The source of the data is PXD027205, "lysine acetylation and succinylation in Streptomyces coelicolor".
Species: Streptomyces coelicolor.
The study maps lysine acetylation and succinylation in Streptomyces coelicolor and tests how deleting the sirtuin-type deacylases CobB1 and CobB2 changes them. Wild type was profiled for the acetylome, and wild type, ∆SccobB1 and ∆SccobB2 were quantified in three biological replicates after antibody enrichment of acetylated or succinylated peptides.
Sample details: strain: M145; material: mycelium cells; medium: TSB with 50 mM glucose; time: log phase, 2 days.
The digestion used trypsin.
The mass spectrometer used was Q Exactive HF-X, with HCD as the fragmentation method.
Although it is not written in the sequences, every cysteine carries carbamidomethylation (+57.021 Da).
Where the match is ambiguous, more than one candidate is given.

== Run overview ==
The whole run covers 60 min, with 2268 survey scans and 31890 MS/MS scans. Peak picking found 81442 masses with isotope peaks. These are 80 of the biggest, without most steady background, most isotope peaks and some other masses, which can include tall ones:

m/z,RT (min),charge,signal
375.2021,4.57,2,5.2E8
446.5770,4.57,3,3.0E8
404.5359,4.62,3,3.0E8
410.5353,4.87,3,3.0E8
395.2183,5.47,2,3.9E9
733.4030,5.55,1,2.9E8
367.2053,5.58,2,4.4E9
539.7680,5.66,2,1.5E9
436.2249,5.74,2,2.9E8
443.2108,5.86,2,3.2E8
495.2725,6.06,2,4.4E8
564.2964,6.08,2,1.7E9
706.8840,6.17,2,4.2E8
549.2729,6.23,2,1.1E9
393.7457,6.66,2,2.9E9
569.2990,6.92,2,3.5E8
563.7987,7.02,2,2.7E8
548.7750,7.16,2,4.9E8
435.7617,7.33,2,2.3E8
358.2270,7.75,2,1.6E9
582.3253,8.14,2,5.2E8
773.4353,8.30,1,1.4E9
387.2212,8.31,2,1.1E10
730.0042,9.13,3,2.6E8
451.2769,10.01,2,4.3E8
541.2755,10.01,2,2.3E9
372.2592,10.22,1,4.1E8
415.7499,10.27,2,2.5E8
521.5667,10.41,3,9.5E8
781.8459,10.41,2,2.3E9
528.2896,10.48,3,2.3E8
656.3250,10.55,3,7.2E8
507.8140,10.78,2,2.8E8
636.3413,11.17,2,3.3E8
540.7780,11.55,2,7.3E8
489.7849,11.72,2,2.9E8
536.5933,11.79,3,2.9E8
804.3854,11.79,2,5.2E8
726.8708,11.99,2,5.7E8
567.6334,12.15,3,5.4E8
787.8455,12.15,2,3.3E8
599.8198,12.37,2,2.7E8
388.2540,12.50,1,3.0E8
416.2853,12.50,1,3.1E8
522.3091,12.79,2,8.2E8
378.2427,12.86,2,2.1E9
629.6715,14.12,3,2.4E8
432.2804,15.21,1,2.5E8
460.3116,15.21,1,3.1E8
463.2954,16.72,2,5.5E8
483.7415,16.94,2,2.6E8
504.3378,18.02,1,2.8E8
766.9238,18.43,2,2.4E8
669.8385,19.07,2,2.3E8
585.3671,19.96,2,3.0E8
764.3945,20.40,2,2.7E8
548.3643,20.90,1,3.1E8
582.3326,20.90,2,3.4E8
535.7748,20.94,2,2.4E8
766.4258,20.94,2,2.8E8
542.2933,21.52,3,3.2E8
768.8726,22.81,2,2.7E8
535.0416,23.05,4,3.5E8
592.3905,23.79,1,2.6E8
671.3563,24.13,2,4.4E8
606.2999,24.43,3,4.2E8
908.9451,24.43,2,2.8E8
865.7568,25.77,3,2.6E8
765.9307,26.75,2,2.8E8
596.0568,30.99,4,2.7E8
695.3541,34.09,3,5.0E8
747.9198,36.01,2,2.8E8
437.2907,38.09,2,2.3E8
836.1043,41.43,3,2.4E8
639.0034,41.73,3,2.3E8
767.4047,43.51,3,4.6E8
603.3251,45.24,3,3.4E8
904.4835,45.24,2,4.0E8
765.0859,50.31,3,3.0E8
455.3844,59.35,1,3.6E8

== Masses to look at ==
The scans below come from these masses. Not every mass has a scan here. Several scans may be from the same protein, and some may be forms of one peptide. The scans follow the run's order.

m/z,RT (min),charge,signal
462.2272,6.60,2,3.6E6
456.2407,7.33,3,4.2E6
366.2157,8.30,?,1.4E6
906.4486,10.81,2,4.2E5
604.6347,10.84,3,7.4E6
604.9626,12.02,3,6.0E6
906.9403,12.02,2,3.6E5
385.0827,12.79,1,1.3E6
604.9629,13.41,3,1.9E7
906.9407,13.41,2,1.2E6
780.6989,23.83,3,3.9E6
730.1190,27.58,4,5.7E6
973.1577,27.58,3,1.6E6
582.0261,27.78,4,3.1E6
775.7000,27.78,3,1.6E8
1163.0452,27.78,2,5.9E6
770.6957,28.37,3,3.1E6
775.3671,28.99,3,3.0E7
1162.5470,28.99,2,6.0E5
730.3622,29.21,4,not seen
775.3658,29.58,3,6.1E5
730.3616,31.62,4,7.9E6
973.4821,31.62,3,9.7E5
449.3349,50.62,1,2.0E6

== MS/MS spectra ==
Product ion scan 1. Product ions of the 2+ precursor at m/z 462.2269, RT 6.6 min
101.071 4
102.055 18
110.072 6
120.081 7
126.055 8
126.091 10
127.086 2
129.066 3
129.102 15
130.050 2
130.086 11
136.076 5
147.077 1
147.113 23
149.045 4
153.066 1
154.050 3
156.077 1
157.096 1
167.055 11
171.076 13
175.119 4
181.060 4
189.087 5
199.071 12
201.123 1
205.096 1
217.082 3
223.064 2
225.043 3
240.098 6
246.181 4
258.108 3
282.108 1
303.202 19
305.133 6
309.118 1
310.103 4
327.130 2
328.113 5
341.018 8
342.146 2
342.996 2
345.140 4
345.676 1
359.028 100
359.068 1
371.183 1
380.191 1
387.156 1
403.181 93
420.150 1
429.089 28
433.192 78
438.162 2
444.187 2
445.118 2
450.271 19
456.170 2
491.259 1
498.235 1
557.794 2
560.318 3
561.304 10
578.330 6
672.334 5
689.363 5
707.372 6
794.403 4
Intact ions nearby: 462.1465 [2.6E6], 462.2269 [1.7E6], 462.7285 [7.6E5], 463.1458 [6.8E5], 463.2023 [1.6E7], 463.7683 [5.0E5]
Peptide: ESEQFGVK
Certainty: 99%
Source protein: Dihydrolipoyl dehydrogenase (pdhL, Q9S2Q6)
Fragment annotation: {"y1": 147.11, "y2": 246.18, "y3": 303.20, "y4": 450.27, "y5": 578.33, "y6": 707.37, "y7": 794.40, "b2": 217.08, "y1-H2O": 129.10, "y1-NH3": 130.09, "y5-NH3": 561.30, "y6-H2O": 689.36, "y6-NH3^2": 345.68, "b2-H2O": 199.07, "b3-H2O": 328.11, "b4-H2O": 456.17, "a1": 102.06, "a2": 189.09, "internal SEQ-H2O": 327.13, "internal SEQ": 345.14, "immonium Q": 101.07, "immonium F": 120.08}

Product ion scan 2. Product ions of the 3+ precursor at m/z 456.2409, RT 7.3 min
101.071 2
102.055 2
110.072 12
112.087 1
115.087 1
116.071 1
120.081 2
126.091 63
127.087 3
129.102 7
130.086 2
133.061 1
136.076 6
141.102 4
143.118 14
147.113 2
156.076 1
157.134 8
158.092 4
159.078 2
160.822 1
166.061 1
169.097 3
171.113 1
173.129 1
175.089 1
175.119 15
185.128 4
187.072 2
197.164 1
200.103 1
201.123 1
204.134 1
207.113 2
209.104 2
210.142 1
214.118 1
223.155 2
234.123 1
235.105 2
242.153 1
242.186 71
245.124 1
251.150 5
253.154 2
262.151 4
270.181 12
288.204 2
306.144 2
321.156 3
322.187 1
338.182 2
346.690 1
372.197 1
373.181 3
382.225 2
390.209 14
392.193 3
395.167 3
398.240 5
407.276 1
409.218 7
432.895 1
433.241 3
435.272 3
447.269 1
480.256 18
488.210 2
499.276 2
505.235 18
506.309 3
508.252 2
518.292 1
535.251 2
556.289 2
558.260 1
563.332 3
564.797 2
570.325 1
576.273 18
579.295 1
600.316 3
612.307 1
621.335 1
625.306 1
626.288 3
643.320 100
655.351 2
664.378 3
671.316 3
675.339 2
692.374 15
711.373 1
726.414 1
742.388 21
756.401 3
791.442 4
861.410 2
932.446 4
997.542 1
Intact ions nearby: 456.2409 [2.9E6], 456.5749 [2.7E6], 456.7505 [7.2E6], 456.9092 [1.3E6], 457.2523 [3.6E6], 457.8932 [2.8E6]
Peptide: ALLHAGEVADQSR
Certainty: 99%
Source protein: Dihydrolipoyl dehydrogenase (pdhL, Q9S2Q6)
Fragment annotation: {"y1": 175.12, "y2": 262.15, "y3": 390.21, "y4": 505.24, "y5": 576.27, "y6": 675.34, "y8": 861.41, "y9": 932.45, "y10^2": 535.25, "b2": 185.13, "b4": 435.27, "b5": 506.31, "b6": 563.33, "b7": 692.37, "b7^2": 346.69, "b8": 791.44, "y1-NH3": 158.09, "y2-NH3": 245.12, "y3-H2O": 372.20, "y3-NH3": 373.18, "y4-NH3": 488.21, "y5-H2O": 558.26, "b10-H2O^2": 480.26, "a2": 157.13, "a4": 407.28, "a7": 664.38, "internal LHA": 322.19, "internal HAGE": 395.17, "immonium Q": 101.07, "immonium E": 102.06, "immonium H": 110.07, "immonium R-NH3": 112.09}

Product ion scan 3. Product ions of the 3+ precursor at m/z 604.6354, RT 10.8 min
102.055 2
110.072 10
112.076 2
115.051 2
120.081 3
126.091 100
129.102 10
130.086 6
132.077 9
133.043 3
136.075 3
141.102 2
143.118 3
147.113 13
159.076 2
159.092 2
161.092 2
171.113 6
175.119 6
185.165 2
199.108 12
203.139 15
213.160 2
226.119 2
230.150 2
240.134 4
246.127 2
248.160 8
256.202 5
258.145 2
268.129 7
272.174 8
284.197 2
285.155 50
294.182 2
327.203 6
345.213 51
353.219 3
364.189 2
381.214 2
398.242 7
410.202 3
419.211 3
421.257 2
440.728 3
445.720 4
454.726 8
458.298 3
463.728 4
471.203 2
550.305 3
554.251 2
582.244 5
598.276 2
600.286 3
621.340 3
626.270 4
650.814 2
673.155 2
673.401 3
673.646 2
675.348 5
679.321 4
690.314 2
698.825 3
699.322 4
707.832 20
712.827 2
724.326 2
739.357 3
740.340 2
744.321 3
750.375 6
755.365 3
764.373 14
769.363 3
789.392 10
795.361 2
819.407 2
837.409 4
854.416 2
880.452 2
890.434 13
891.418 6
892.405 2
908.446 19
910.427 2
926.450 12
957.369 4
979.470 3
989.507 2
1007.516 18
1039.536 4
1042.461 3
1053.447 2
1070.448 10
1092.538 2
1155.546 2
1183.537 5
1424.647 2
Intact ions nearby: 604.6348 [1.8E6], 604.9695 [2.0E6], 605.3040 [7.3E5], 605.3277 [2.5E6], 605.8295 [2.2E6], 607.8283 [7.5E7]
Peptide: NK[+42.0106]LGGTCLHNGCIPTK
Certainty: 99%
Source protein: Dihydrolipoyl dehydrogenase (pdhL, Q9S2Q6)
Fragment annotation: {"y1": 147.11, "y2": 248.16, "y3": 345.21, "y4": 458.30, "y6": 675.35, "y7": 789.39, "y8": 926.45, "y8^2": 463.73, "y9": 1039.54, "y10^2": 600.29, "y11^2": 650.81, "y12^2": 679.32, "y13^2": 707.83, "y14^2": 764.37, "b2": 285.16, "b3": 398.24, "y1-H2O": 129.10, "y1-NH3": 130.09, "y2-H2O": 230.15, "y3-H2O": 327.20, "y8-H2O": 908.45, "y8-H2O^2": 454.73, "y13-H2O^2": 698.83, "y13-NH3^2": 699.32, "b2-NH3": 268.13, "b3-NH3": 381.21, "internal GG": 115.05, "internal GT": 159.08, "internal LG": 171.11, "internal PT": 199.11, "internal K[+42.0106]L-CO": 256.20, "internal K[+42.0106]L": 284.20, "immonium H": 110.07, "immonium K(ac)-NH3": 126.09, "immonium C(cam)": 133.04, "immonium K(ac)": 143.12}

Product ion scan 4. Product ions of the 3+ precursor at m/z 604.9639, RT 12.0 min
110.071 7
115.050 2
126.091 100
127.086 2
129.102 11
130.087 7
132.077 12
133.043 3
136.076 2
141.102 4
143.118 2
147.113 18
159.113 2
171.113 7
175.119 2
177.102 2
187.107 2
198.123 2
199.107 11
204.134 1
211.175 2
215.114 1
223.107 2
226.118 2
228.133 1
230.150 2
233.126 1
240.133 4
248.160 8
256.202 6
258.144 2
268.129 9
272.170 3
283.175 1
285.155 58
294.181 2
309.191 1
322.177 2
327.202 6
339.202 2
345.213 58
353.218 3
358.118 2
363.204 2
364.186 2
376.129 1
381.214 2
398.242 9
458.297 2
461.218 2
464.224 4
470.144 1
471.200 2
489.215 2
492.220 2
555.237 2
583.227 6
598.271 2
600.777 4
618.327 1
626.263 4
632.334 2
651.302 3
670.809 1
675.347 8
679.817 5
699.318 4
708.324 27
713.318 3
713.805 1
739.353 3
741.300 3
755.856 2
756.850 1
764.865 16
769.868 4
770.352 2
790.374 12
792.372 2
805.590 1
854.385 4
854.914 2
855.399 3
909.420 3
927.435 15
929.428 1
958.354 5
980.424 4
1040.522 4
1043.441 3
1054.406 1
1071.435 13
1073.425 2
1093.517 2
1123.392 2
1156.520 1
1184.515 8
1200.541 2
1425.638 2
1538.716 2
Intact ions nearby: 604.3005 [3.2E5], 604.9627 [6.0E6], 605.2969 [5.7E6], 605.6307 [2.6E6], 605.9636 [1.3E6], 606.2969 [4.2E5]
Relative to scan 3, this peptide measures about 0.99 Da heavier. Recurring here: scan 3's b2, b3, y1, y2, y3, y4 and y6. Moved by the same mass, divided by the ion's charge: that scan's y7 to 790.37, y8 to 927.44, y8^2 to 464.22, y9 to 1040.52, y10^2 to 600.78.
Peptide: NK[+42.0106]LGGTCLHN[+0.9840]GCIPTK
Certainty: 90%
Source protein: Dihydrolipoyl dehydrogenase (pdhL, Q9S2Q6)
Fragment annotation: {"y1": 147.11, "y2": 248.16, "y3": 345.21, "y4": 458.30, "y5": 618.33, "y6": 675.35, "y7": 790.37, "y8": 927.44, "y8^2": 464.22, "y9": 1040.52, "y10": 1200.54, "y10^2": 600.78, "y11^2": 651.30, "y12^2": 679.82, "y13^2": 708.32, "y14^2": 764.87, "b2": 285.16, "b3": 398.24, "b4^2": 228.13, "y1-H2O": 129.10, "y1-NH3": 130.09, "y2-H2O": 230.15, "y3-H2O": 327.20, "y8-H2O": 909.42, "y12-H2O^2": 670.81, "y13-H2O^2": 699.32, "y14-H2O^2": 755.86, "b2-NH3": 268.13, "b3-NH3": 381.21, "internal GG": 115.05, "internal LG": 171.11, "internal PT": 199.11, "internal GGTC": 376.13, "internal HN[+0.9840]GC": 470.14, "immonium H": 110.07, "immonium K(ac)-NH3": 126.09, "immonium C(cam)": 133.04, "immonium K(ac)": 143.12}

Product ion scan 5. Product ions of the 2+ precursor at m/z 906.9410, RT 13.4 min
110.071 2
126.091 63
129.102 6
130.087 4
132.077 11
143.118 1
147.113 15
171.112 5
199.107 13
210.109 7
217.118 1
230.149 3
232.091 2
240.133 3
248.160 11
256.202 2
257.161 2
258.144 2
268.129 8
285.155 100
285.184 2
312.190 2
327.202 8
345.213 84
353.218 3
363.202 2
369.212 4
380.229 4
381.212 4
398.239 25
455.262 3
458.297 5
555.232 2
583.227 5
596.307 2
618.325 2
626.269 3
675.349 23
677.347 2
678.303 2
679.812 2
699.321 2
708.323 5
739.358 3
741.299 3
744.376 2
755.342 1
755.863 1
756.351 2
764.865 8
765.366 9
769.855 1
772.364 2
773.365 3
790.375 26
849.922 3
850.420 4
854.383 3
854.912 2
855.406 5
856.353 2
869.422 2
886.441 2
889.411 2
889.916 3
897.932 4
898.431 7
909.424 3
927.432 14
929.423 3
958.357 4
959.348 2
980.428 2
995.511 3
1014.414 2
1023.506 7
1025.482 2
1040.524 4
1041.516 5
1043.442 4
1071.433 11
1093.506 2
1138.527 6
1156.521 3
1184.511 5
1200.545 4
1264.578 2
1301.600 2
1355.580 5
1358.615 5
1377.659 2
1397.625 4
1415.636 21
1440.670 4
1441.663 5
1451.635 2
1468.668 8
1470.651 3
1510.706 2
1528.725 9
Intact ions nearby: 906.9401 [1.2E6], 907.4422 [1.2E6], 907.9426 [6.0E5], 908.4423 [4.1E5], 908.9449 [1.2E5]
Same neutral mass as scan 4, at another charge. The peaks in common include scan 4's y6, y7, y8, y9, y10, y12^2, y13^2 and y14^2.
Peptide: NK[+42.0106]LGGTCLHN[+0.9840]GCIPTK
Certainty: 90%
Source protein: Dihydrolipoyl dehydrogenase (pdhL, Q9S2Q6)
Fragment annotation: {"y1": 147.11, "y2": 248.16, "y3": 345.21, "y4": 458.30, "y5": 618.33, "y6": 675.35, "y7": 790.38, "y8": 927.43, "y9": 1040.52, "y10": 1200.55, "y11": 1301.60, "y12": 1358.62, "y12^2": 679.81, "y13": 1415.64, "y13^2": 708.32, "y14": 1528.73, "y14^2": 764.87, "y15^2": 849.92, "b2": 285.16, "b3": 398.24, "b4": 455.26, "b7": 773.37, "b8": 886.44, "b9": 1023.51, "b10": 1138.53, "b12": 1355.58, "b13": 1468.67, "y1-H2O": 129.10, "y1-NH3": 130.09, "y2-H2O": 230.15, "y3-H2O": 327.20, "y7-H2O": 772.36, "y8-H2O": 909.42, "y13-H2O": 1397.63, "y13-H2O^2": 699.32, "y14-H2O": 1510.71, "y14-H2O^2": 755.86, "y14-NH3^2": 756.35, "b2-NH3": 268.13, "b3-H2O": 380.23, "b3-NH3": 381.21, "b6-NH3": 596.31, "b7-H2O": 755.34, "b8-NH3": 869.42, "b13-NH3": 1451.64, "a2": 257.16, "a9": 995.51, "a13": 1440.67, "parent-H2O^2": 897.93, "parent-NH3^2": 898.43, "internal LG": 171.11, "internal PT": 199.11, "internal IPT": 312.19, "immonium H": 110.07, "immonium K(ac)-NH3": 126.09, "immonium K(ac)": 143.12, "y14^2 isotope": 765.37, "y15^2 isotope": 850.42, "a13 isotope": 1441.66}

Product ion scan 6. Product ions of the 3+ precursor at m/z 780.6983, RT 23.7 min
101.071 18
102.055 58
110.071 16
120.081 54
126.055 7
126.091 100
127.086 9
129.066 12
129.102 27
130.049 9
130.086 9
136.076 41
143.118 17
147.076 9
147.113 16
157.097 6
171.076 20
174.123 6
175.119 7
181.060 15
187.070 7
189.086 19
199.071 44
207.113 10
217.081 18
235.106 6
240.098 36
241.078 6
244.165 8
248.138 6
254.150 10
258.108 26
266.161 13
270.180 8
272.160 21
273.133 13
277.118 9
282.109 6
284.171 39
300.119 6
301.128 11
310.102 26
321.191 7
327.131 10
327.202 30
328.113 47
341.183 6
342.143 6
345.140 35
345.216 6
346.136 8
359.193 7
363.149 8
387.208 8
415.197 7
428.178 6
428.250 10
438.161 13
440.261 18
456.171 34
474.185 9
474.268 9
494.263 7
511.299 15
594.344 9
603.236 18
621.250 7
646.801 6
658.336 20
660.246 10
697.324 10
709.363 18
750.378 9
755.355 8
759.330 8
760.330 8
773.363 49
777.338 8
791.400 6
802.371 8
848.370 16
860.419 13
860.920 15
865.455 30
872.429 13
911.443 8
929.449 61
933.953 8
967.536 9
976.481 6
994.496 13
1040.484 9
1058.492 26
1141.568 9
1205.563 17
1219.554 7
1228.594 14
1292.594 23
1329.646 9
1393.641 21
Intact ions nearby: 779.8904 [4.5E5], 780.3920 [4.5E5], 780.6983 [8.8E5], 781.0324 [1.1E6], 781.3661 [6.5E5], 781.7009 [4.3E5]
Peptide: ESEQFGVK[+42.0106]TSFEGVDM[+15.9949]AGVHK
Certainty: 99%
Source protein: Dihydrolipoyl dehydrogenase (pdhL, Q9S2Q6)
Fragment annotation: {"y1": 147.11, "y2": 284.17, "y4": 440.26, "y5": 511.30, "y6": 658.34, "y7": 773.36, "y8": 872.43, "y9": 929.45, "y10": 1058.49, "y11": 1205.56, "y12": 1292.59, "y12^2": 646.80, "y13": 1393.64, "y13^2": 697.32, "y16^2": 860.42, "y17^2": 933.95, "b2": 217.08, "b4": 474.19, "b5": 621.25, "b7": 777.34, "y1-H2O": 129.10, "y1-NH3": 130.09, "y2-H2O": 266.16, "y7-CH4SO": 709.36, "y7-H2O": 755.36, "y9-CH4SO": 865.46, "y9-H2O": 911.44, "y10-CH4SO": 994.50, "y10-H2O": 1040.48, "y11-CH4SO": 1141.57, "y12-CH4SO": 1228.59, "y13-CH4SO": 1329.65, "b2-H2O": 199.07, "b3-H2O": 328.11, "b4-H2O": 456.17, "b5-H2O": 603.24, "b7-H2O": 759.33, "a1": 102.06, "a2": 189.09, "internal AG": 129.07, "internal GV": 157.10, "internal EG": 187.07, "internal SF-CO": 207.11, "internal SF": 235.11, "internal EQ-H2O": 240.10, "internal K[+42.0106]T-CO": 244.17, "internal K[+42.0106]T-H2O": 254.15, "internal EQ": 258.11, "internal VK[+42.0106]": 270.18, "internal K[+42.0106]T": 272.16, "internal FE": 277.12, "internal SEQ-H2O": 327.13, "internal GVK[+42.0106]": 327.20, "internal K[+42.0106]TS-H2O": 341.18, "internal SEQ": 345.14, "internal K[+42.0106]TS": 359.19, "internal GVK[+42.0106]T": 428.25, "internal FGVK[+42.0106]": 474.27, "immonium Q": 101.07, "immonium H": 110.07, "immonium F": 120.08, "immonium K(ac)-NH3": 126.09, "immonium K(ac)": 143.12, "y16^2 isotope": 860.92}

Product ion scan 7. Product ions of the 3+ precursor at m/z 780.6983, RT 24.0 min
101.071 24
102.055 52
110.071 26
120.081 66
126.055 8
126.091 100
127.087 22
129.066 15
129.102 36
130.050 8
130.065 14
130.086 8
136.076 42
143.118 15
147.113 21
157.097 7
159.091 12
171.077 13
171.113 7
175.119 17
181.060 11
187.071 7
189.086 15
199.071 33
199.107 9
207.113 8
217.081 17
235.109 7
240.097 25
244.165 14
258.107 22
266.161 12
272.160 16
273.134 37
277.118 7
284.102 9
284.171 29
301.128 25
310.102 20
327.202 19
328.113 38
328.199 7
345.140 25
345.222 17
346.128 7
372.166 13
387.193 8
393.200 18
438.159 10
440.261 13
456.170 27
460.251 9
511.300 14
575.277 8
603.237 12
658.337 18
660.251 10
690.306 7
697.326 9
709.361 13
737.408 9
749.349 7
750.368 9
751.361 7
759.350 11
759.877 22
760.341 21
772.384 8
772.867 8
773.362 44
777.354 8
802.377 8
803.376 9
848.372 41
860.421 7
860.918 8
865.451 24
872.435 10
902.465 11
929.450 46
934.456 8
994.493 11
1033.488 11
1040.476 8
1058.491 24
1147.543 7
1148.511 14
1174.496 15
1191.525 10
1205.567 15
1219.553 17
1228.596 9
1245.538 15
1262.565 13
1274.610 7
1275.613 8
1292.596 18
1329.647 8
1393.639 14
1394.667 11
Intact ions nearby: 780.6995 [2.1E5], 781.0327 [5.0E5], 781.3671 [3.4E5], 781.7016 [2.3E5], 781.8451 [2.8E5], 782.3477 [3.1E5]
The same precursor as scan 6 and at about the same time. The peaks in common include scan 6's y8, y9, y10, y11, y12, y13, y13^2 and y16^2.
Peptide: ESEQFGVK[+42.0106]TSFEGVDM[+15.9949]AGVHK
Certainty: 99%
Source protein: Dihydrolipoyl dehydrogenase (pdhL, Q9S2Q6)
Fragment annotation: {"y1": 147.11, "y2": 284.17, "y4": 440.26, "y5": 511.30, "y6": 658.34, "y7": 773.36, "y8": 872.44, "y9": 929.45, "y10": 1058.49, "y11": 1205.57, "y12": 1292.60, "y13": 1393.64, "y13^2": 697.33, "y16^2": 860.42, "b2": 217.08, "b3": 346.13, "b7": 777.35, "y1-H2O": 129.10, "y1-NH3": 130.09, "y2-H2O": 266.16, "y7-CH4SO": 709.36, "y9-CH4SO": 865.45, "y10-CH4SO": 994.49, "y10-H2O": 1040.48, "y12-CH4SO": 1228.60, "y13-CH4SO": 1329.65, "b2-H2O": 199.07, "b3-H2O": 328.11, "b4-H2O": 456.17, "b5-H2O": 603.24, "b6-H2O": 660.25, "a1": 102.06, "a2": 189.09, "a7": 749.35, "internal GVK[+42.0106]": 327.20, "internal SEQ": 345.14, "immonium Q": 101.07, "immonium H": 110.07, "immonium F": 120.08, "immonium K(ac)-NH3": 126.09, "immonium K(ac)": 143.12, "y16^2 isotope": 860.92}

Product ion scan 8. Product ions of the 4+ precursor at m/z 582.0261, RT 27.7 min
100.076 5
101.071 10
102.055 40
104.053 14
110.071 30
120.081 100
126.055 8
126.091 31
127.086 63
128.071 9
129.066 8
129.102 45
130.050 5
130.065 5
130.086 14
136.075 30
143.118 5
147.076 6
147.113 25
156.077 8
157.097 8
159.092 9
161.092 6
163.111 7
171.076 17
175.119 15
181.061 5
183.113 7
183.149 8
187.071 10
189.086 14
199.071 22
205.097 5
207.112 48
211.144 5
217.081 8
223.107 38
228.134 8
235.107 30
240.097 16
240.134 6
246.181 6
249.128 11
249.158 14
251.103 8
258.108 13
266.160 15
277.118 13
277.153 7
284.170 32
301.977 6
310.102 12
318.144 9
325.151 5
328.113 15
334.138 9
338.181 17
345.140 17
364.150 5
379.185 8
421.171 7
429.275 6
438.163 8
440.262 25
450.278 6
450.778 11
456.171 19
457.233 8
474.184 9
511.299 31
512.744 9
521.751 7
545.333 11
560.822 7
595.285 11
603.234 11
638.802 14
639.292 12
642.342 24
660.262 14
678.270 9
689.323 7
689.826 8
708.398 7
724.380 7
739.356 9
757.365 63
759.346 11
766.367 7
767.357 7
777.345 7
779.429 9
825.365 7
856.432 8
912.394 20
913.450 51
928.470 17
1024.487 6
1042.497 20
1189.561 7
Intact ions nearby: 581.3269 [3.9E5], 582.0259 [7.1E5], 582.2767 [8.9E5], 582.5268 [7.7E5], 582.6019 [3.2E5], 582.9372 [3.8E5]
Peptide: ESEQFGVK[+42.0106]TSFEGVDMAGVHK via the M+1 peak
Certainty: 99%
Source protein: Dihydrolipoyl dehydrogenase (pdhL, Q9S2Q6)
Fragment annotation: {"y1": 147.11, "y2": 284.17, "y4": 440.26, "y5": 511.30, "y6": 642.34, "y7": 757.37, "y7^2": 379.19, "y8": 856.43, "y9": 913.45, "y9^2": 457.23, "y10": 1042.50, "y10^2": 521.75, "y11": 1189.56, "y11^2": 595.29, "y12^2": 638.80, "y13^2": 689.32, "b2": 217.08, "b4": 474.18, "b6": 678.27, "b7": 777.35, "y1-H2O": 129.10, "y1-NH3": 130.09, "y2-H2O": 266.16, "y7-H2O": 739.36, "y10-H2O": 1024.49, "y10-H2O^2": 512.74, "b2-H2O": 199.07, "b3-H2O": 328.11, "b4-H2O": 456.17, "b5-H2O": 603.23, "b6-H2O": 660.26, "a1": 102.06, "a2": 189.09, "internal AG": 129.07, "internal GV": 157.10, "internal EG": 187.07, "internal FG": 205.10, "internal SF-CO": 207.11, "internal AGV": 228.13, "internal SF": 235.11, "internal EQ-H2O": 240.10, "internal EQ": 258.11, "internal FE": 277.12, "internal FEG": 334.14, "internal SEQ": 345.14, "internal SFE": 364.15, "internal SFEG": 421.17, "immonium Q": 101.07, "immonium M": 104.05, "immonium H": 110.07, "immonium F": 120.08, "immonium K(ac)-NH3": 126.09, "immonium K(ac)": 143.12, "y13^2 isotope": 689.83}

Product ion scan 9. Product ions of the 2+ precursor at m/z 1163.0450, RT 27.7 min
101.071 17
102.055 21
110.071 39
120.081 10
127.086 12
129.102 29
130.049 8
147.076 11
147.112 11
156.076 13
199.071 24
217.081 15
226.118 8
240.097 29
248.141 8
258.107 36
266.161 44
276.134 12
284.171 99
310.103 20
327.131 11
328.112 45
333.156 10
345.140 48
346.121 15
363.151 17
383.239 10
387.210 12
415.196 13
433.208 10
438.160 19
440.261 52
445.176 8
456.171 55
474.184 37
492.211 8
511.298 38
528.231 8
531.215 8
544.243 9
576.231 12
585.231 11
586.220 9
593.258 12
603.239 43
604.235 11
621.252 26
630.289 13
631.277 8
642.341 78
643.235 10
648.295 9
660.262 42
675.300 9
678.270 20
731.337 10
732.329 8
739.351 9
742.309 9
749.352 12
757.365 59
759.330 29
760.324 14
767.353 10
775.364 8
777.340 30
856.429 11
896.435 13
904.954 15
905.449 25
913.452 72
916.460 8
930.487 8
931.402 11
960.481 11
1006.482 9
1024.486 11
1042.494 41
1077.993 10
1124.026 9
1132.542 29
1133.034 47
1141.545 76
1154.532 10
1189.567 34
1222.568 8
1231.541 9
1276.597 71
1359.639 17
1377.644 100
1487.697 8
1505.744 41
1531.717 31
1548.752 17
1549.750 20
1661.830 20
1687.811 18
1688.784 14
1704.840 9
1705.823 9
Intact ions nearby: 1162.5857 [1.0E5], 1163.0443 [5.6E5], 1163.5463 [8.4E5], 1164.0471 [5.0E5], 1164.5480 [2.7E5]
Peptide: ESEQFGVK[+42.0106]TSFEGVDMAGVHK via the M+1 peak
Certainty: 99%
Source protein: Dihydrolipoyl dehydrogenase (pdhL, Q9S2Q6)
Fragment annotation: {"y1": 147.11, "y2": 284.17, "y3": 383.24, "y4": 440.26, "y5": 511.30, "y6": 642.34, "y7": 757.37, "y8": 856.43, "y9": 913.45, "y10": 1042.49, "y11": 1189.57, "y12": 1276.60, "y13": 1377.64, "b2": 217.08, "b3": 346.12, "b4": 474.18, "b5": 621.25, "b6": 678.27, "b7": 777.34, "y1-H2O": 129.10, "y2-H2O": 266.16, "y7-H2O": 739.35, "y9-NH3": 896.44, "y10-H2O": 1024.49, "y12-NH3^2": 630.29, "y13-H2O": 1359.64, "b2-H2O": 199.07, "b3-H2O": 328.11, "b4-H2O": 456.17, "b5-H2O": 603.24, "b6-H2O": 660.26, "b7-H2O": 759.33, "b14-H2O^2": 775.36, "a1": 102.06, "a5": 593.26, "internal EQ-H2O": 240.10, "internal EQ": 258.11, "internal QF": 276.13, "internal SEQ-H2O": 327.13, "internal QFG": 333.16, "internal SEQ": 345.14, "internal FEGV": 433.21, "internal SEQF": 492.21, "immonium Q": 101.07, "immonium H": 110.07, "immonium F": 120.08}

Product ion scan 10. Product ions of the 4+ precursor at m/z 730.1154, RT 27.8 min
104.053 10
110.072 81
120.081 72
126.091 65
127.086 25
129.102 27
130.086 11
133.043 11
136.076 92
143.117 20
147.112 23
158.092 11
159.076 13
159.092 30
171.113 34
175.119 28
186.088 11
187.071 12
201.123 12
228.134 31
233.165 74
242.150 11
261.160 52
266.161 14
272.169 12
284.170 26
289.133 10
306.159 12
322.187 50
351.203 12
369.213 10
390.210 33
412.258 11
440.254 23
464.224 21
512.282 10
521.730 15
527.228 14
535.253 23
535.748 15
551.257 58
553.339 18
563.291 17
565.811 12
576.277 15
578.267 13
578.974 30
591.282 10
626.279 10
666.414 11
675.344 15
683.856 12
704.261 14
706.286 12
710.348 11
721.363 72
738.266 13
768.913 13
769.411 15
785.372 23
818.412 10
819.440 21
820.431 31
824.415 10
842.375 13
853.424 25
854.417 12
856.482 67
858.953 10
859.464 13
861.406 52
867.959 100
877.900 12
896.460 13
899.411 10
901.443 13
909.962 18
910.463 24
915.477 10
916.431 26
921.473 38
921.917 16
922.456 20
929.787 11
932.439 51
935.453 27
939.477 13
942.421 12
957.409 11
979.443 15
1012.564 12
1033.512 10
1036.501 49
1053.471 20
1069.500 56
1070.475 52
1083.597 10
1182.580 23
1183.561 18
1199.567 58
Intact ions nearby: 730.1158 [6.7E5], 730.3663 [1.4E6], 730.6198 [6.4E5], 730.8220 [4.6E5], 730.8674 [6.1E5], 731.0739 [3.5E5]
Against scan 2, the neutral mass is about 1550.73 Da heavier. Shared peaks include that scan's y1, y3, y5, y6, y8, y9 and y10^2.
Peptide: LGGTCLHNGCIPTK[+42.0106]ALLHAGEVADQSR
Certainty: 99%
Source protein: Dihydrolipoyl dehydrogenase (pdhL, Q9S2Q6)
Fragment annotation: {"y1": 175.12, "y3": 390.21, "y5": 576.28, "y6": 675.34, "y8": 861.41, "y9": 932.44, "y10": 1069.50, "y10^2": 535.25, "y11": 1182.58, "y13^2": 683.86, "y14^2": 768.91, "y15^2": 819.44, "y16^2": 867.96, "y16^3": 578.97, "y26^3": 935.45, "b2": 171.11, "b3": 228.13, "y1-NH3": 158.09, "y16-H2O^2": 858.95, "a2": 143.12, "internal LHA": 322.19, "internal PTK[+42.0106]-H2O": 351.20, "internal PTK[+42.0106]": 369.21, "internal PTK[+42.0106]ALL": 666.41, "immonium H": 110.07, "immonium K(ac)-NH3": 126.09, "immonium C(cam)": 133.04, "y14^2 isotope": 769.41}

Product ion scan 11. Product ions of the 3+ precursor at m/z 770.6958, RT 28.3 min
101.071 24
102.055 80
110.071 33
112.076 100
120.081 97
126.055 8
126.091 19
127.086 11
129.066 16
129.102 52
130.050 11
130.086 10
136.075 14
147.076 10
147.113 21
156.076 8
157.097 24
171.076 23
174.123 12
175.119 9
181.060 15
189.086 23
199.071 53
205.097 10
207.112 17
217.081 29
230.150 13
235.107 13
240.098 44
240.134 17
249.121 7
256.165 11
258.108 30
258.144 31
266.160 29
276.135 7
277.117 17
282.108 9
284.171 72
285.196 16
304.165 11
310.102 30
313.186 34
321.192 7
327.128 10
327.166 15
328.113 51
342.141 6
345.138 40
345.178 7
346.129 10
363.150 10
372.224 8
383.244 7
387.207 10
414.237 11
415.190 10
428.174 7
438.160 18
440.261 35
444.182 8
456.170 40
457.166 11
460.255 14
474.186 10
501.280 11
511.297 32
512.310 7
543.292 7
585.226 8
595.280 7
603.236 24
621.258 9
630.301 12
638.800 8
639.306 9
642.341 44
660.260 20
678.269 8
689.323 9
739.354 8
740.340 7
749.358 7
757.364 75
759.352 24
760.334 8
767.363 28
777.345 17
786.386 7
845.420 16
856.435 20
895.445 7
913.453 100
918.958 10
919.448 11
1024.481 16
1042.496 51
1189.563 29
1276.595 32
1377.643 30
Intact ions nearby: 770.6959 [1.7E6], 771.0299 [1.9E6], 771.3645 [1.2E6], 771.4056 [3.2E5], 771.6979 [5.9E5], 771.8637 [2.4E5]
Compared with scan 6, the neutral mass is about 30.01 Da lighter. The peaks in common include scan 6's b2, b4, b5, b7, y1, y2, y4 and y5. Shifted by that mass, divided by the ion's charge: that scan's y16^2 to 845.42, y17^2 to 918.96.
Peptide: ESEQFGVK[+27.9949]TSFEGVDMAGVHK
Certainty: 90%
Source protein: Dihydrolipoyl dehydrogenase (pdhL, Q9S2Q6)
Fragment annotation: {"y1": 147.11, "y2": 284.17, "y3": 383.24, "y4": 440.26, "y5": 511.30, "y6": 642.34, "y7": 757.36, "y8": 856.44, "y9": 913.45, "y10": 1042.50, "y11": 1189.56, "y11^2": 595.28, "y12": 1276.60, "y12^2": 638.80, "y13": 1377.64, "y13^2": 689.32, "y14^2": 767.36, "y16^2": 845.42, "y17^2": 918.96, "b2": 217.08, "b3": 346.13, "b4": 474.19, "b5": 621.26, "b6": 678.27, "b7": 777.35, "y1-H2O": 129.10, "y1-NH3": 130.09, "y2-H2O": 266.16, "y7-H2O": 739.35, "y7-NH3": 740.34, "y9-H2O": 895.45, "y10-H2O": 1024.48, "b2-H2O": 199.07, "b3-H2O": 328.11, "b4-H2O": 456.17, "b5-H2O": 603.24, "b6-H2O": 660.26, "a1": 102.06, "a2": 189.09, "internal AG": 129.07, "internal GV": 157.10, "internal FG": 205.10, "internal SF-CO": 207.11, "internal K[+27.9949]T-CO": 230.15, "internal SF": 235.11, "internal EQ-H2O": 240.10, "internal K[+27.9949]T-H2O": 240.13, "internal FE-CO": 249.12, "internal VK[+27.9949]": 256.17, "internal EQ": 258.11, "internal K[+27.9949]T": 258.14, "internal QF": 276.14, "internal FE": 277.12, "internal FGV": 304.17, "internal GVK[+27.9949]": 313.19, "internal SEQ-H2O": 327.13, "internal K[+27.9949]TS-H2O": 327.17, "internal SEQ": 345.14, "internal K[+27.9949]TS": 345.18, "internal FGVK[+27.9949]": 460.26, "immonium Q": 101.07, "immonium H": 110.07, "immonium F": 120.08, "y12^2 isotope": 639.31}

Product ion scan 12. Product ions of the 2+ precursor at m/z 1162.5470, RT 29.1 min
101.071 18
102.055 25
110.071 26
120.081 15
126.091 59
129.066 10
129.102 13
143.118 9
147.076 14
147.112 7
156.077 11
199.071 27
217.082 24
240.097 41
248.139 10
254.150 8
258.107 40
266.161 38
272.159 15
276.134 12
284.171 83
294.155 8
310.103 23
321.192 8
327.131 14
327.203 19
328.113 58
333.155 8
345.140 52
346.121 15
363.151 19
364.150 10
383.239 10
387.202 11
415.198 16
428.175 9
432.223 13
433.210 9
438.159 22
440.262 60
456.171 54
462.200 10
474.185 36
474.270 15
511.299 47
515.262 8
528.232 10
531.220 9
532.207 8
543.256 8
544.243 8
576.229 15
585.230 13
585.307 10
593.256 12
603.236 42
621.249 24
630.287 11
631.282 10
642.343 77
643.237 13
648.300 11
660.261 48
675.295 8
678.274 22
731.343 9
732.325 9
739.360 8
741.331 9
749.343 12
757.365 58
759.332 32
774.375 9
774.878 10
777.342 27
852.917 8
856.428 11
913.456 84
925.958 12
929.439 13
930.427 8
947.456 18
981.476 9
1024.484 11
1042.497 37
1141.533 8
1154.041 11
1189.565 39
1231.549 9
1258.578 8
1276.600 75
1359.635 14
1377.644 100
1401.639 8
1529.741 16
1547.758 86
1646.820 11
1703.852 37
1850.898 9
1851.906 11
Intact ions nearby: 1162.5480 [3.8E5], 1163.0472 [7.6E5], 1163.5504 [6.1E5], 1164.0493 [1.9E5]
Against scan 6, this peptide measures about 15.99 Da lighter. The peaks in common include that scan's b2, b4, b5, b7, y1, y2, y4 and y5. Shifted by that mass: that scan's y6 to 642.34, y7 to 757.37, y8 to 856.43, y9 to 913.46, y10 to 1042.50.
Peptide: ESEQFGVK[+42.0106]TSFEGVDMAGVHK
Certainty: 99%
Source protein: Dihydrolipoyl dehydrogenase (pdhL, Q9S2Q6)
Fragment annotation: {"y1": 147.11, "y2": 284.17, "y3": 383.24, "y4": 440.26, "y5": 511.30, "y6": 642.34, "y7": 757.37, "y8": 856.43, "y9": 913.46, "y10": 1042.50, "y11": 1189.57, "y12": 1276.60, "y13": 1377.64, "y14": 1547.76, "y14^2": 774.38, "y15": 1646.82, "y16": 1703.85, "y17": 1850.90, "y17^2": 925.96, "b2": 217.08, "b3": 346.12, "b4": 474.19, "b5": 621.25, "b6": 678.27, "b7": 777.34, "b8": 947.46, "y1-H2O": 129.10, "y2-H2O": 266.16, "y7-H2O": 739.36, "y10-H2O": 1024.48, "y12-H2O": 1258.58, "y12-NH3^2": 630.29, "y13-H2O": 1359.64, "y14-H2O": 1529.74, "y18-NH3^2": 981.48, "b2-H2O": 199.07, "b3-H2O": 328.11, "b4-H2O": 456.17, "b5-H2O": 603.24, "b6-H2O": 660.26, "b7-H2O": 759.33, "b8-H2O": 929.44, "b8-NH3": 930.43, "a1": 102.06, "a5": 593.26, "a7": 749.34, "parent-NH3^2": 1154.04, "internal AG": 129.07, "internal EQ-H2O": 240.10, "internal QF-CO": 248.14, "internal K[+42.0106]T-H2O": 254.15, "internal EQ": 258.11, "internal K[+42.0106]T": 272.16, "internal QF": 276.13, "internal GVH": 294.16, "internal SEQ-H2O": 327.13, "internal GVK[+42.0106]": 327.20, "internal QFG": 333.16, "internal SEQ": 345.14, "internal SFE": 364.15, "internal QFGV": 432.22, "internal FEGV": 433.21, "internal EQFG": 462.20, "internal FGVK[+42.0106]": 474.27, "immonium Q": 101.07, "immonium H": 110.07, "immonium F": 120.08, "immonium K(ac)-NH3": 126.09, "immonium K(ac)": 143.12, "y14^2 isotope": 774.88, "y17 isotope": 1851.91}

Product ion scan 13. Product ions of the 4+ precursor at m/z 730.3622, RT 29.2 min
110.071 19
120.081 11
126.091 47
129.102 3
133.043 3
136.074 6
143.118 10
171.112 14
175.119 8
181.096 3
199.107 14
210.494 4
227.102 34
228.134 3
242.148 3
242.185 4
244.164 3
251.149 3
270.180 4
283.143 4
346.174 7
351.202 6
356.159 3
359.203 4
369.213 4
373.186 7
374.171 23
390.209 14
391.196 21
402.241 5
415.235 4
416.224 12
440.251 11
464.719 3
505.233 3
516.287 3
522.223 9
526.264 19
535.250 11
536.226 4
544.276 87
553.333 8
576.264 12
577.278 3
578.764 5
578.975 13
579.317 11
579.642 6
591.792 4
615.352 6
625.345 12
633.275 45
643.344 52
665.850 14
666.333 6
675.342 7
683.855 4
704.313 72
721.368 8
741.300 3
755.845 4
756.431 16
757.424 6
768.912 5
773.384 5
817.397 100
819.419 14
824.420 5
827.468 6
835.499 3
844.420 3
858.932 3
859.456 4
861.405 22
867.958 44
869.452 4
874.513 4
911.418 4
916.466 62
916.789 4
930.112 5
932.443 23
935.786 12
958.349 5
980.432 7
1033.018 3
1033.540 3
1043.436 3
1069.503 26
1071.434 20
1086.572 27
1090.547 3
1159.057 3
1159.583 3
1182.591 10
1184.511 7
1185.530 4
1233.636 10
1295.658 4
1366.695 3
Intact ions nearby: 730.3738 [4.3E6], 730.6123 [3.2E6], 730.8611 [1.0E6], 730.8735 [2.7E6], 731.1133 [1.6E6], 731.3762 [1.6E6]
Relative to scan 10, this peptide measures about 0.99 Da heavier. The peaks in common include that scan's y5, y6, y8, y9, y10, y10^2, y11 and y13^2. Moved by the same mass, divided by the ion's charge: scan 10's y16^3 to 579.32, y26^3 to 935.79.
Peptide: LGGTCLHNGCIPTK[+43.0058]ALLHAGEVADQSR
Certainty: 65%
Source protein: Dihydrolipoyl dehydrogenase (pdhL, Q9S2Q6), if the peptide is right
Fragment annotation: {"y1": 175.12, "y3": 390.21, "y4": 505.23, "y5": 576.26, "y6": 675.34, "y8": 861.41, "y9": 932.44, "y10": 1069.50, "y10^2": 535.25, "y11": 1182.59, "y11^2": 591.79, "y12": 1295.66, "y13": 1366.70, "y13^2": 683.86, "y16^3": 579.32, "y19^2": 1033.54, "y20^2": 1090.55, "y21^2": 1159.06, "y25^3": 916.79, "y26^3": 935.79, "b2": 171.11, "b3": 228.13, "y3-NH3": 373.19, "y16-H2O^2": 859.46, "b17-H2O^2": 916.47, "a2": 143.12, "immonium H": 110.07, "immonium C(cam)": 133.04}

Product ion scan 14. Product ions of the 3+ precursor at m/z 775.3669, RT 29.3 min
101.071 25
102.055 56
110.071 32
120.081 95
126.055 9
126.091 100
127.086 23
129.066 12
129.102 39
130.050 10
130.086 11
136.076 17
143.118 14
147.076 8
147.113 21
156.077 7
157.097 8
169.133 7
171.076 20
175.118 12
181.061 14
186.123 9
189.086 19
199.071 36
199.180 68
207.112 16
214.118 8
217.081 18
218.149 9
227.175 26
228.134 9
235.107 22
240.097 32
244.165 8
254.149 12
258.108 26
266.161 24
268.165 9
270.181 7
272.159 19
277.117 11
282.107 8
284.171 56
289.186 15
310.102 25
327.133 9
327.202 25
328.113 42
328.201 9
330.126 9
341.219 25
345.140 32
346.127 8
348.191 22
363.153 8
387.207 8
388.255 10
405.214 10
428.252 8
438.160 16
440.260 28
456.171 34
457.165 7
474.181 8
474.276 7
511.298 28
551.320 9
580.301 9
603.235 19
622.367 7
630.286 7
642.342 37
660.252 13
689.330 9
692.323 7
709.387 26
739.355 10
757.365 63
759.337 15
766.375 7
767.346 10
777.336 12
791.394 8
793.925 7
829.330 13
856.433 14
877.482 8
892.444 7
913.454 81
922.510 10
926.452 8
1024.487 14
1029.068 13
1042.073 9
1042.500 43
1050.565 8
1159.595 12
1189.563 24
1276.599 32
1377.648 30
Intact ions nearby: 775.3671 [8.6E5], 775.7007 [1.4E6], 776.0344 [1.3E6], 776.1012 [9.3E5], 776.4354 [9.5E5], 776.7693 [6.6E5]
Same neutral mass as scan 12, in a different charge state and at about the same time. Shared peaks include scan 12's y6, y7, y8, y9, y10, y11, y12 and y13.
Peptide: ESEQFGVK[+42.0106]TSFEGVDMAGVHK
Certainty: 99%
Source protein: Dihydrolipoyl dehydrogenase (pdhL, Q9S2Q6)
Fragment annotation: {"y1": 147.11, "y2": 284.17, "y4": 440.26, "y5": 511.30, "y6": 642.34, "y7": 757.37, "y8": 856.43, "y9": 913.45, "y10": 1042.50, "y11": 1189.56, "y12": 1276.60, "y13": 1377.65, "y13^2": 689.33, "b2": 217.08, "b3": 346.13, "b4": 474.18, "b7": 777.34, "y1-H2O": 129.10, "y1-NH3": 130.09, "y2-H2O": 266.16, "y7-H2O": 739.36, "y10-H2O": 1024.49, "y12-NH3^2": 630.29, "b2-H2O": 199.07, "b3-H2O": 328.11, "b4-H2O": 456.17, "b5-H2O": 603.24, "b7-H2O": 759.34, "a1": 102.06, "a2": 189.09, "internal AG": 129.07, "internal GV": 157.10, "internal SF-CO": 207.11, "internal AGV": 228.13, "internal SF": 235.11, "internal EQ-H2O": 240.10, "internal K[+42.0106]T-CO": 244.17, "internal K[+42.0106]T-H2O": 254.15, "internal EQ": 258.11, "internal VK[+42.0106]": 270.18, "internal K[+42.0106]T": 272.16, "internal FE": 277.12, "internal GVK[+42.0106]": 327.20, "internal SEQ": 345.14, "internal GVK[+42.0106]T": 428.25, "immonium Q": 101.07, "immonium H": 110.07, "immonium F": 120.08, "immonium K(ac)-NH3": 126.09, "immonium K(ac)": 143.12}

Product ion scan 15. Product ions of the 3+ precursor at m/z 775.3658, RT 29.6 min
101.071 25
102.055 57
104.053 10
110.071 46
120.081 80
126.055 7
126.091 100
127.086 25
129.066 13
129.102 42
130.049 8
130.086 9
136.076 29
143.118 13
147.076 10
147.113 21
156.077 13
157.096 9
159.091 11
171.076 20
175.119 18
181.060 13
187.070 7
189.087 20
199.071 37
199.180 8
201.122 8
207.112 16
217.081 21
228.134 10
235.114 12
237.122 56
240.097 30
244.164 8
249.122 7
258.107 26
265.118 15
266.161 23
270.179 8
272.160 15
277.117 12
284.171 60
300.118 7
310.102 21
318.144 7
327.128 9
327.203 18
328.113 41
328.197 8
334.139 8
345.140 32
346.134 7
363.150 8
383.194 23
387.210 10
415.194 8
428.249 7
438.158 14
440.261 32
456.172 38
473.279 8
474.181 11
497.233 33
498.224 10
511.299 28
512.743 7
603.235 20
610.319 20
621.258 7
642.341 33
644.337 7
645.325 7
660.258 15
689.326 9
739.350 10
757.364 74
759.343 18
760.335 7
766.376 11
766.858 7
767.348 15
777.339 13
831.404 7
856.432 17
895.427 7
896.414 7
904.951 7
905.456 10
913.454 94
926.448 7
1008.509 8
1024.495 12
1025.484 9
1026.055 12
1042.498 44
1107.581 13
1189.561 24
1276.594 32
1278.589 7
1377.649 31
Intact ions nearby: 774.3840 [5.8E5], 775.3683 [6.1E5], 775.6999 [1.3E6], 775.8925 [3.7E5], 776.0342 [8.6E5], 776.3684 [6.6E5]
The same precursor as scan 14 and at about the same time. The peaks in common include scan 14's y7, y8, y9, y10, y11, y12, y13 and y13^2.
Peptide: ESEQFGVK[+42.0106]TSFEGVDMAGVHK
Certainty: 99%
Source protein: Dihydrolipoyl dehydrogenase (pdhL, Q9S2Q6)
Fragment annotation: {"y1": 147.11, "y2": 284.17, "y4": 440.26, "y5": 511.30, "y6": 642.34, "y7": 757.36, "y8": 856.43, "y9": 913.45, "y10": 1042.50, "y11": 1189.56, "y12": 1276.59, "y13": 1377.65, "y13^2": 689.33, "b2": 217.08, "b4": 474.18, "b7": 777.34, "y1-H2O": 129.10, "y1-NH3": 130.09, "y2-H2O": 266.16, "y7-H2O": 739.35, "y10-H2O": 1024.50, "y10-H2O^2": 512.74, "b2-H2O": 199.07, "b3-H2O": 328.11, "b4-H2O": 456.17, "b5-H2O": 603.24, "b6-H2O": 660.26, "a1": 102.06, "a2": 189.09, "internal AG": 129.07, "internal GV": 157.10, "internal EG": 187.07, "internal AGV": 228.13, "internal EQ-H2O": 240.10, "internal K[+42.0106]T-CO": 244.16, "internal FE-CO": 249.12, "internal EQ": 258.11, "internal VK[+42.0106]": 270.18, "internal K[+42.0106]T": 272.16, "internal FE": 277.12, "internal SEQ-H2O": 327.13, "internal GVK[+42.0106]": 327.20, "internal FEG": 334.14, "internal SEQ": 345.14, "internal GVK[+42.0106]T": 428.25, "immonium Q": 101.07, "immonium M": 104.05, "immonium H": 110.07, "immonium F": 120.08, "immonium K(ac)-NH3": 126.09, "immonium K(ac)": 143.12}

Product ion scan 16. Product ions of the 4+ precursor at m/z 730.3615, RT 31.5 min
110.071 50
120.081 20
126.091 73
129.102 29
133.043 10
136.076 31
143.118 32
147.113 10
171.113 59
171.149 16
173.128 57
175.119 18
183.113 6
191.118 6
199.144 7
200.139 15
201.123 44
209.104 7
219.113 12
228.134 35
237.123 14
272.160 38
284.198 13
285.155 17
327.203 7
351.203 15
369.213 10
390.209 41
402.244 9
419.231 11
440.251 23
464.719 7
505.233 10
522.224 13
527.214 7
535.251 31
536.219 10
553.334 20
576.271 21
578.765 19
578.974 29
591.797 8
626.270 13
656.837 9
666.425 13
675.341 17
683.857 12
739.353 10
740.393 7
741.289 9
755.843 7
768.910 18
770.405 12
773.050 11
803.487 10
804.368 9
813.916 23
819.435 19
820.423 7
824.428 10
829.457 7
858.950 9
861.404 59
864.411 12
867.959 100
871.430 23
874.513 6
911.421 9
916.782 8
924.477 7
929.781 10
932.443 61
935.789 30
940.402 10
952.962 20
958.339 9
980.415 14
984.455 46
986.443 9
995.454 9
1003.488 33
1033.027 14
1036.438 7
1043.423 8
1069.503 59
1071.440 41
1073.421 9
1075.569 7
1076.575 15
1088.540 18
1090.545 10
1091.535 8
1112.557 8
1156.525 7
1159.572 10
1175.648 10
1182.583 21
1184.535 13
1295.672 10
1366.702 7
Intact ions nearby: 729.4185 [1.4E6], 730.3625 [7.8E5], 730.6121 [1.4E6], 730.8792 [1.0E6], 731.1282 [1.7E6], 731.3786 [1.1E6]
Compared with scan 10, this peptide measures about 0.98 Da heavier. Shared peaks include that scan's y10, y10^2, y11, y13^2, y14^2, y15^2, y16^2 and y16^3. Shifted by that mass, divided by the ion's charge: scan 10's y26^3 to 935.79.
Peptide: LGGTCLHN[+0.9840]GCIPTK[+42.0106]ALLHAGEVADQSR
Certainty: 90%
Source protein: Dihydrolipoyl dehydrogenase (pdhL, Q9S2Q6)
Fragment annotation: {"y1": 175.12, "y3": 390.21, "y4": 505.23, "y5": 576.27, "y6": 675.34, "y8": 861.40, "y9": 932.44, "y10": 1069.50, "y10^2": 535.25, "y11": 1182.58, "y11^2": 591.80, "y12": 1295.67, "y13": 1366.70, "y13^2": 683.86, "y14^2": 768.91, "y15^2": 819.44, "y16^2": 867.96, "y16^3": 578.97, "y19^2": 1033.03, "y20^2": 1090.55, "y21^3": 773.05, "y25^3": 916.78, "y26^3": 935.79, "b2": 171.11, "b3": 228.13, "b7": 739.35, "b10": 1071.44, "b10^2": 536.22, "y16-H2O^2": 858.95, "b10-H2O^2": 527.21, "a2": 143.12, "a3": 200.14, "internal HA": 209.10, "internal TK[+42.0106]": 272.16, "internal PTK[+42.0106]-H2O": 351.20, "internal PTK[+42.0106]": 369.21, "internal PTK[+42.0106]A": 440.25, "internal PTK[+42.0106]AL": 553.33, "immonium H": 110.07, "immonium K(ac)-NH3": 126.09, "immonium C(cam)": 133.04}

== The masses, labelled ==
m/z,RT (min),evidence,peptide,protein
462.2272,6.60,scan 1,ESEQFGVK,pdhL
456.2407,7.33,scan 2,ALLHAGEVADQSR,pdhL
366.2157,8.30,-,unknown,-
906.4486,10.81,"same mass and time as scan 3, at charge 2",NK[+42.0106]LGGTCLHNGCIPTK,pdhL
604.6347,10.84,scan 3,NK[+42.0106]LGGTCLHNGCIPTK,pdhL
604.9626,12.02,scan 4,NK[+42.0106]LGGTCLHN[+0.9840]GCIPTK,pdhL
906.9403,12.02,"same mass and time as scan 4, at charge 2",NK[+42.0106]LGGTCLHN[+0.9840]GCIPTK,pdhL
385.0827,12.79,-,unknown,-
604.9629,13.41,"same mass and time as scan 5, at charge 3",NK[+42.0106]LGGTCLHN[+0.9840]GCIPTK,pdhL
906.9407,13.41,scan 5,NK[+42.0106]LGGTCLHN[+0.9840]GCIPTK,pdhL
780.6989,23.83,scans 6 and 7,ESEQFGVK[+42.0106]TSFEGVDM[+15.9949]AGVHK,pdhL
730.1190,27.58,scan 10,LGGTCLHNGCIPTK[+42.0106]ALLHAGEVADQSR,pdhL
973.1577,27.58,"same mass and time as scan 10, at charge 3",LGGTCLHNGCIPTK[+42.0106]ALLHAGEVADQSR,pdhL
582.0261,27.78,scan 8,ESEQFGVK[+42.0106]TSFEGVDMAGVHK via the M+1 peak,pdhL
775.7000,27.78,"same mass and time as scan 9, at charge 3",ESEQFGVK[+42.0106]TSFEGVDMAGVHK via the M+1 peak,pdhL
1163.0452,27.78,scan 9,ESEQFGVK[+42.0106]TSFEGVDMAGVHK via the M+1 peak,pdhL
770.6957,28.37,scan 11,ESEQFGVK[+27.9949]TSFEGVDMAGVHK,pdhL
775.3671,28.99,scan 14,ESEQFGVK[+42.0106]TSFEGVDMAGVHK,pdhL
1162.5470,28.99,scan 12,ESEQFGVK[+42.0106]TSFEGVDMAGVHK,pdhL
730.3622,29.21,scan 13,LGGTCLHNGCIPTK[+43.0058]ALLHAGEVADQSR (uncertain),"pdhL, if the peptide is right"
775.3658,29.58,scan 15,ESEQFGVK[+42.0106]TSFEGVDMAGVHK,pdhL
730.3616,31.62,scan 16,LGGTCLHN[+0.9840]GCIPTK[+42.0106]ALLHAGEVADQSR,pdhL
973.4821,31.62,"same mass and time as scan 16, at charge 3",LGGTCLHN[+0.9840]GCIPTK[+42.0106]ALLHAGEVADQSR,pdhL
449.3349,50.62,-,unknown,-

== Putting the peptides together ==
- Scans 1, 2, 3, 4, 5, 6, 7, 8, 9, 10, 11, 12, 14, 15 and 16: 5 peptides of Dihydrolipoyl dehydrogenase (pdhL, Q9S2Q6). These scans cover residues 64-113 of its 486 residues. Scan 13 may belong here too.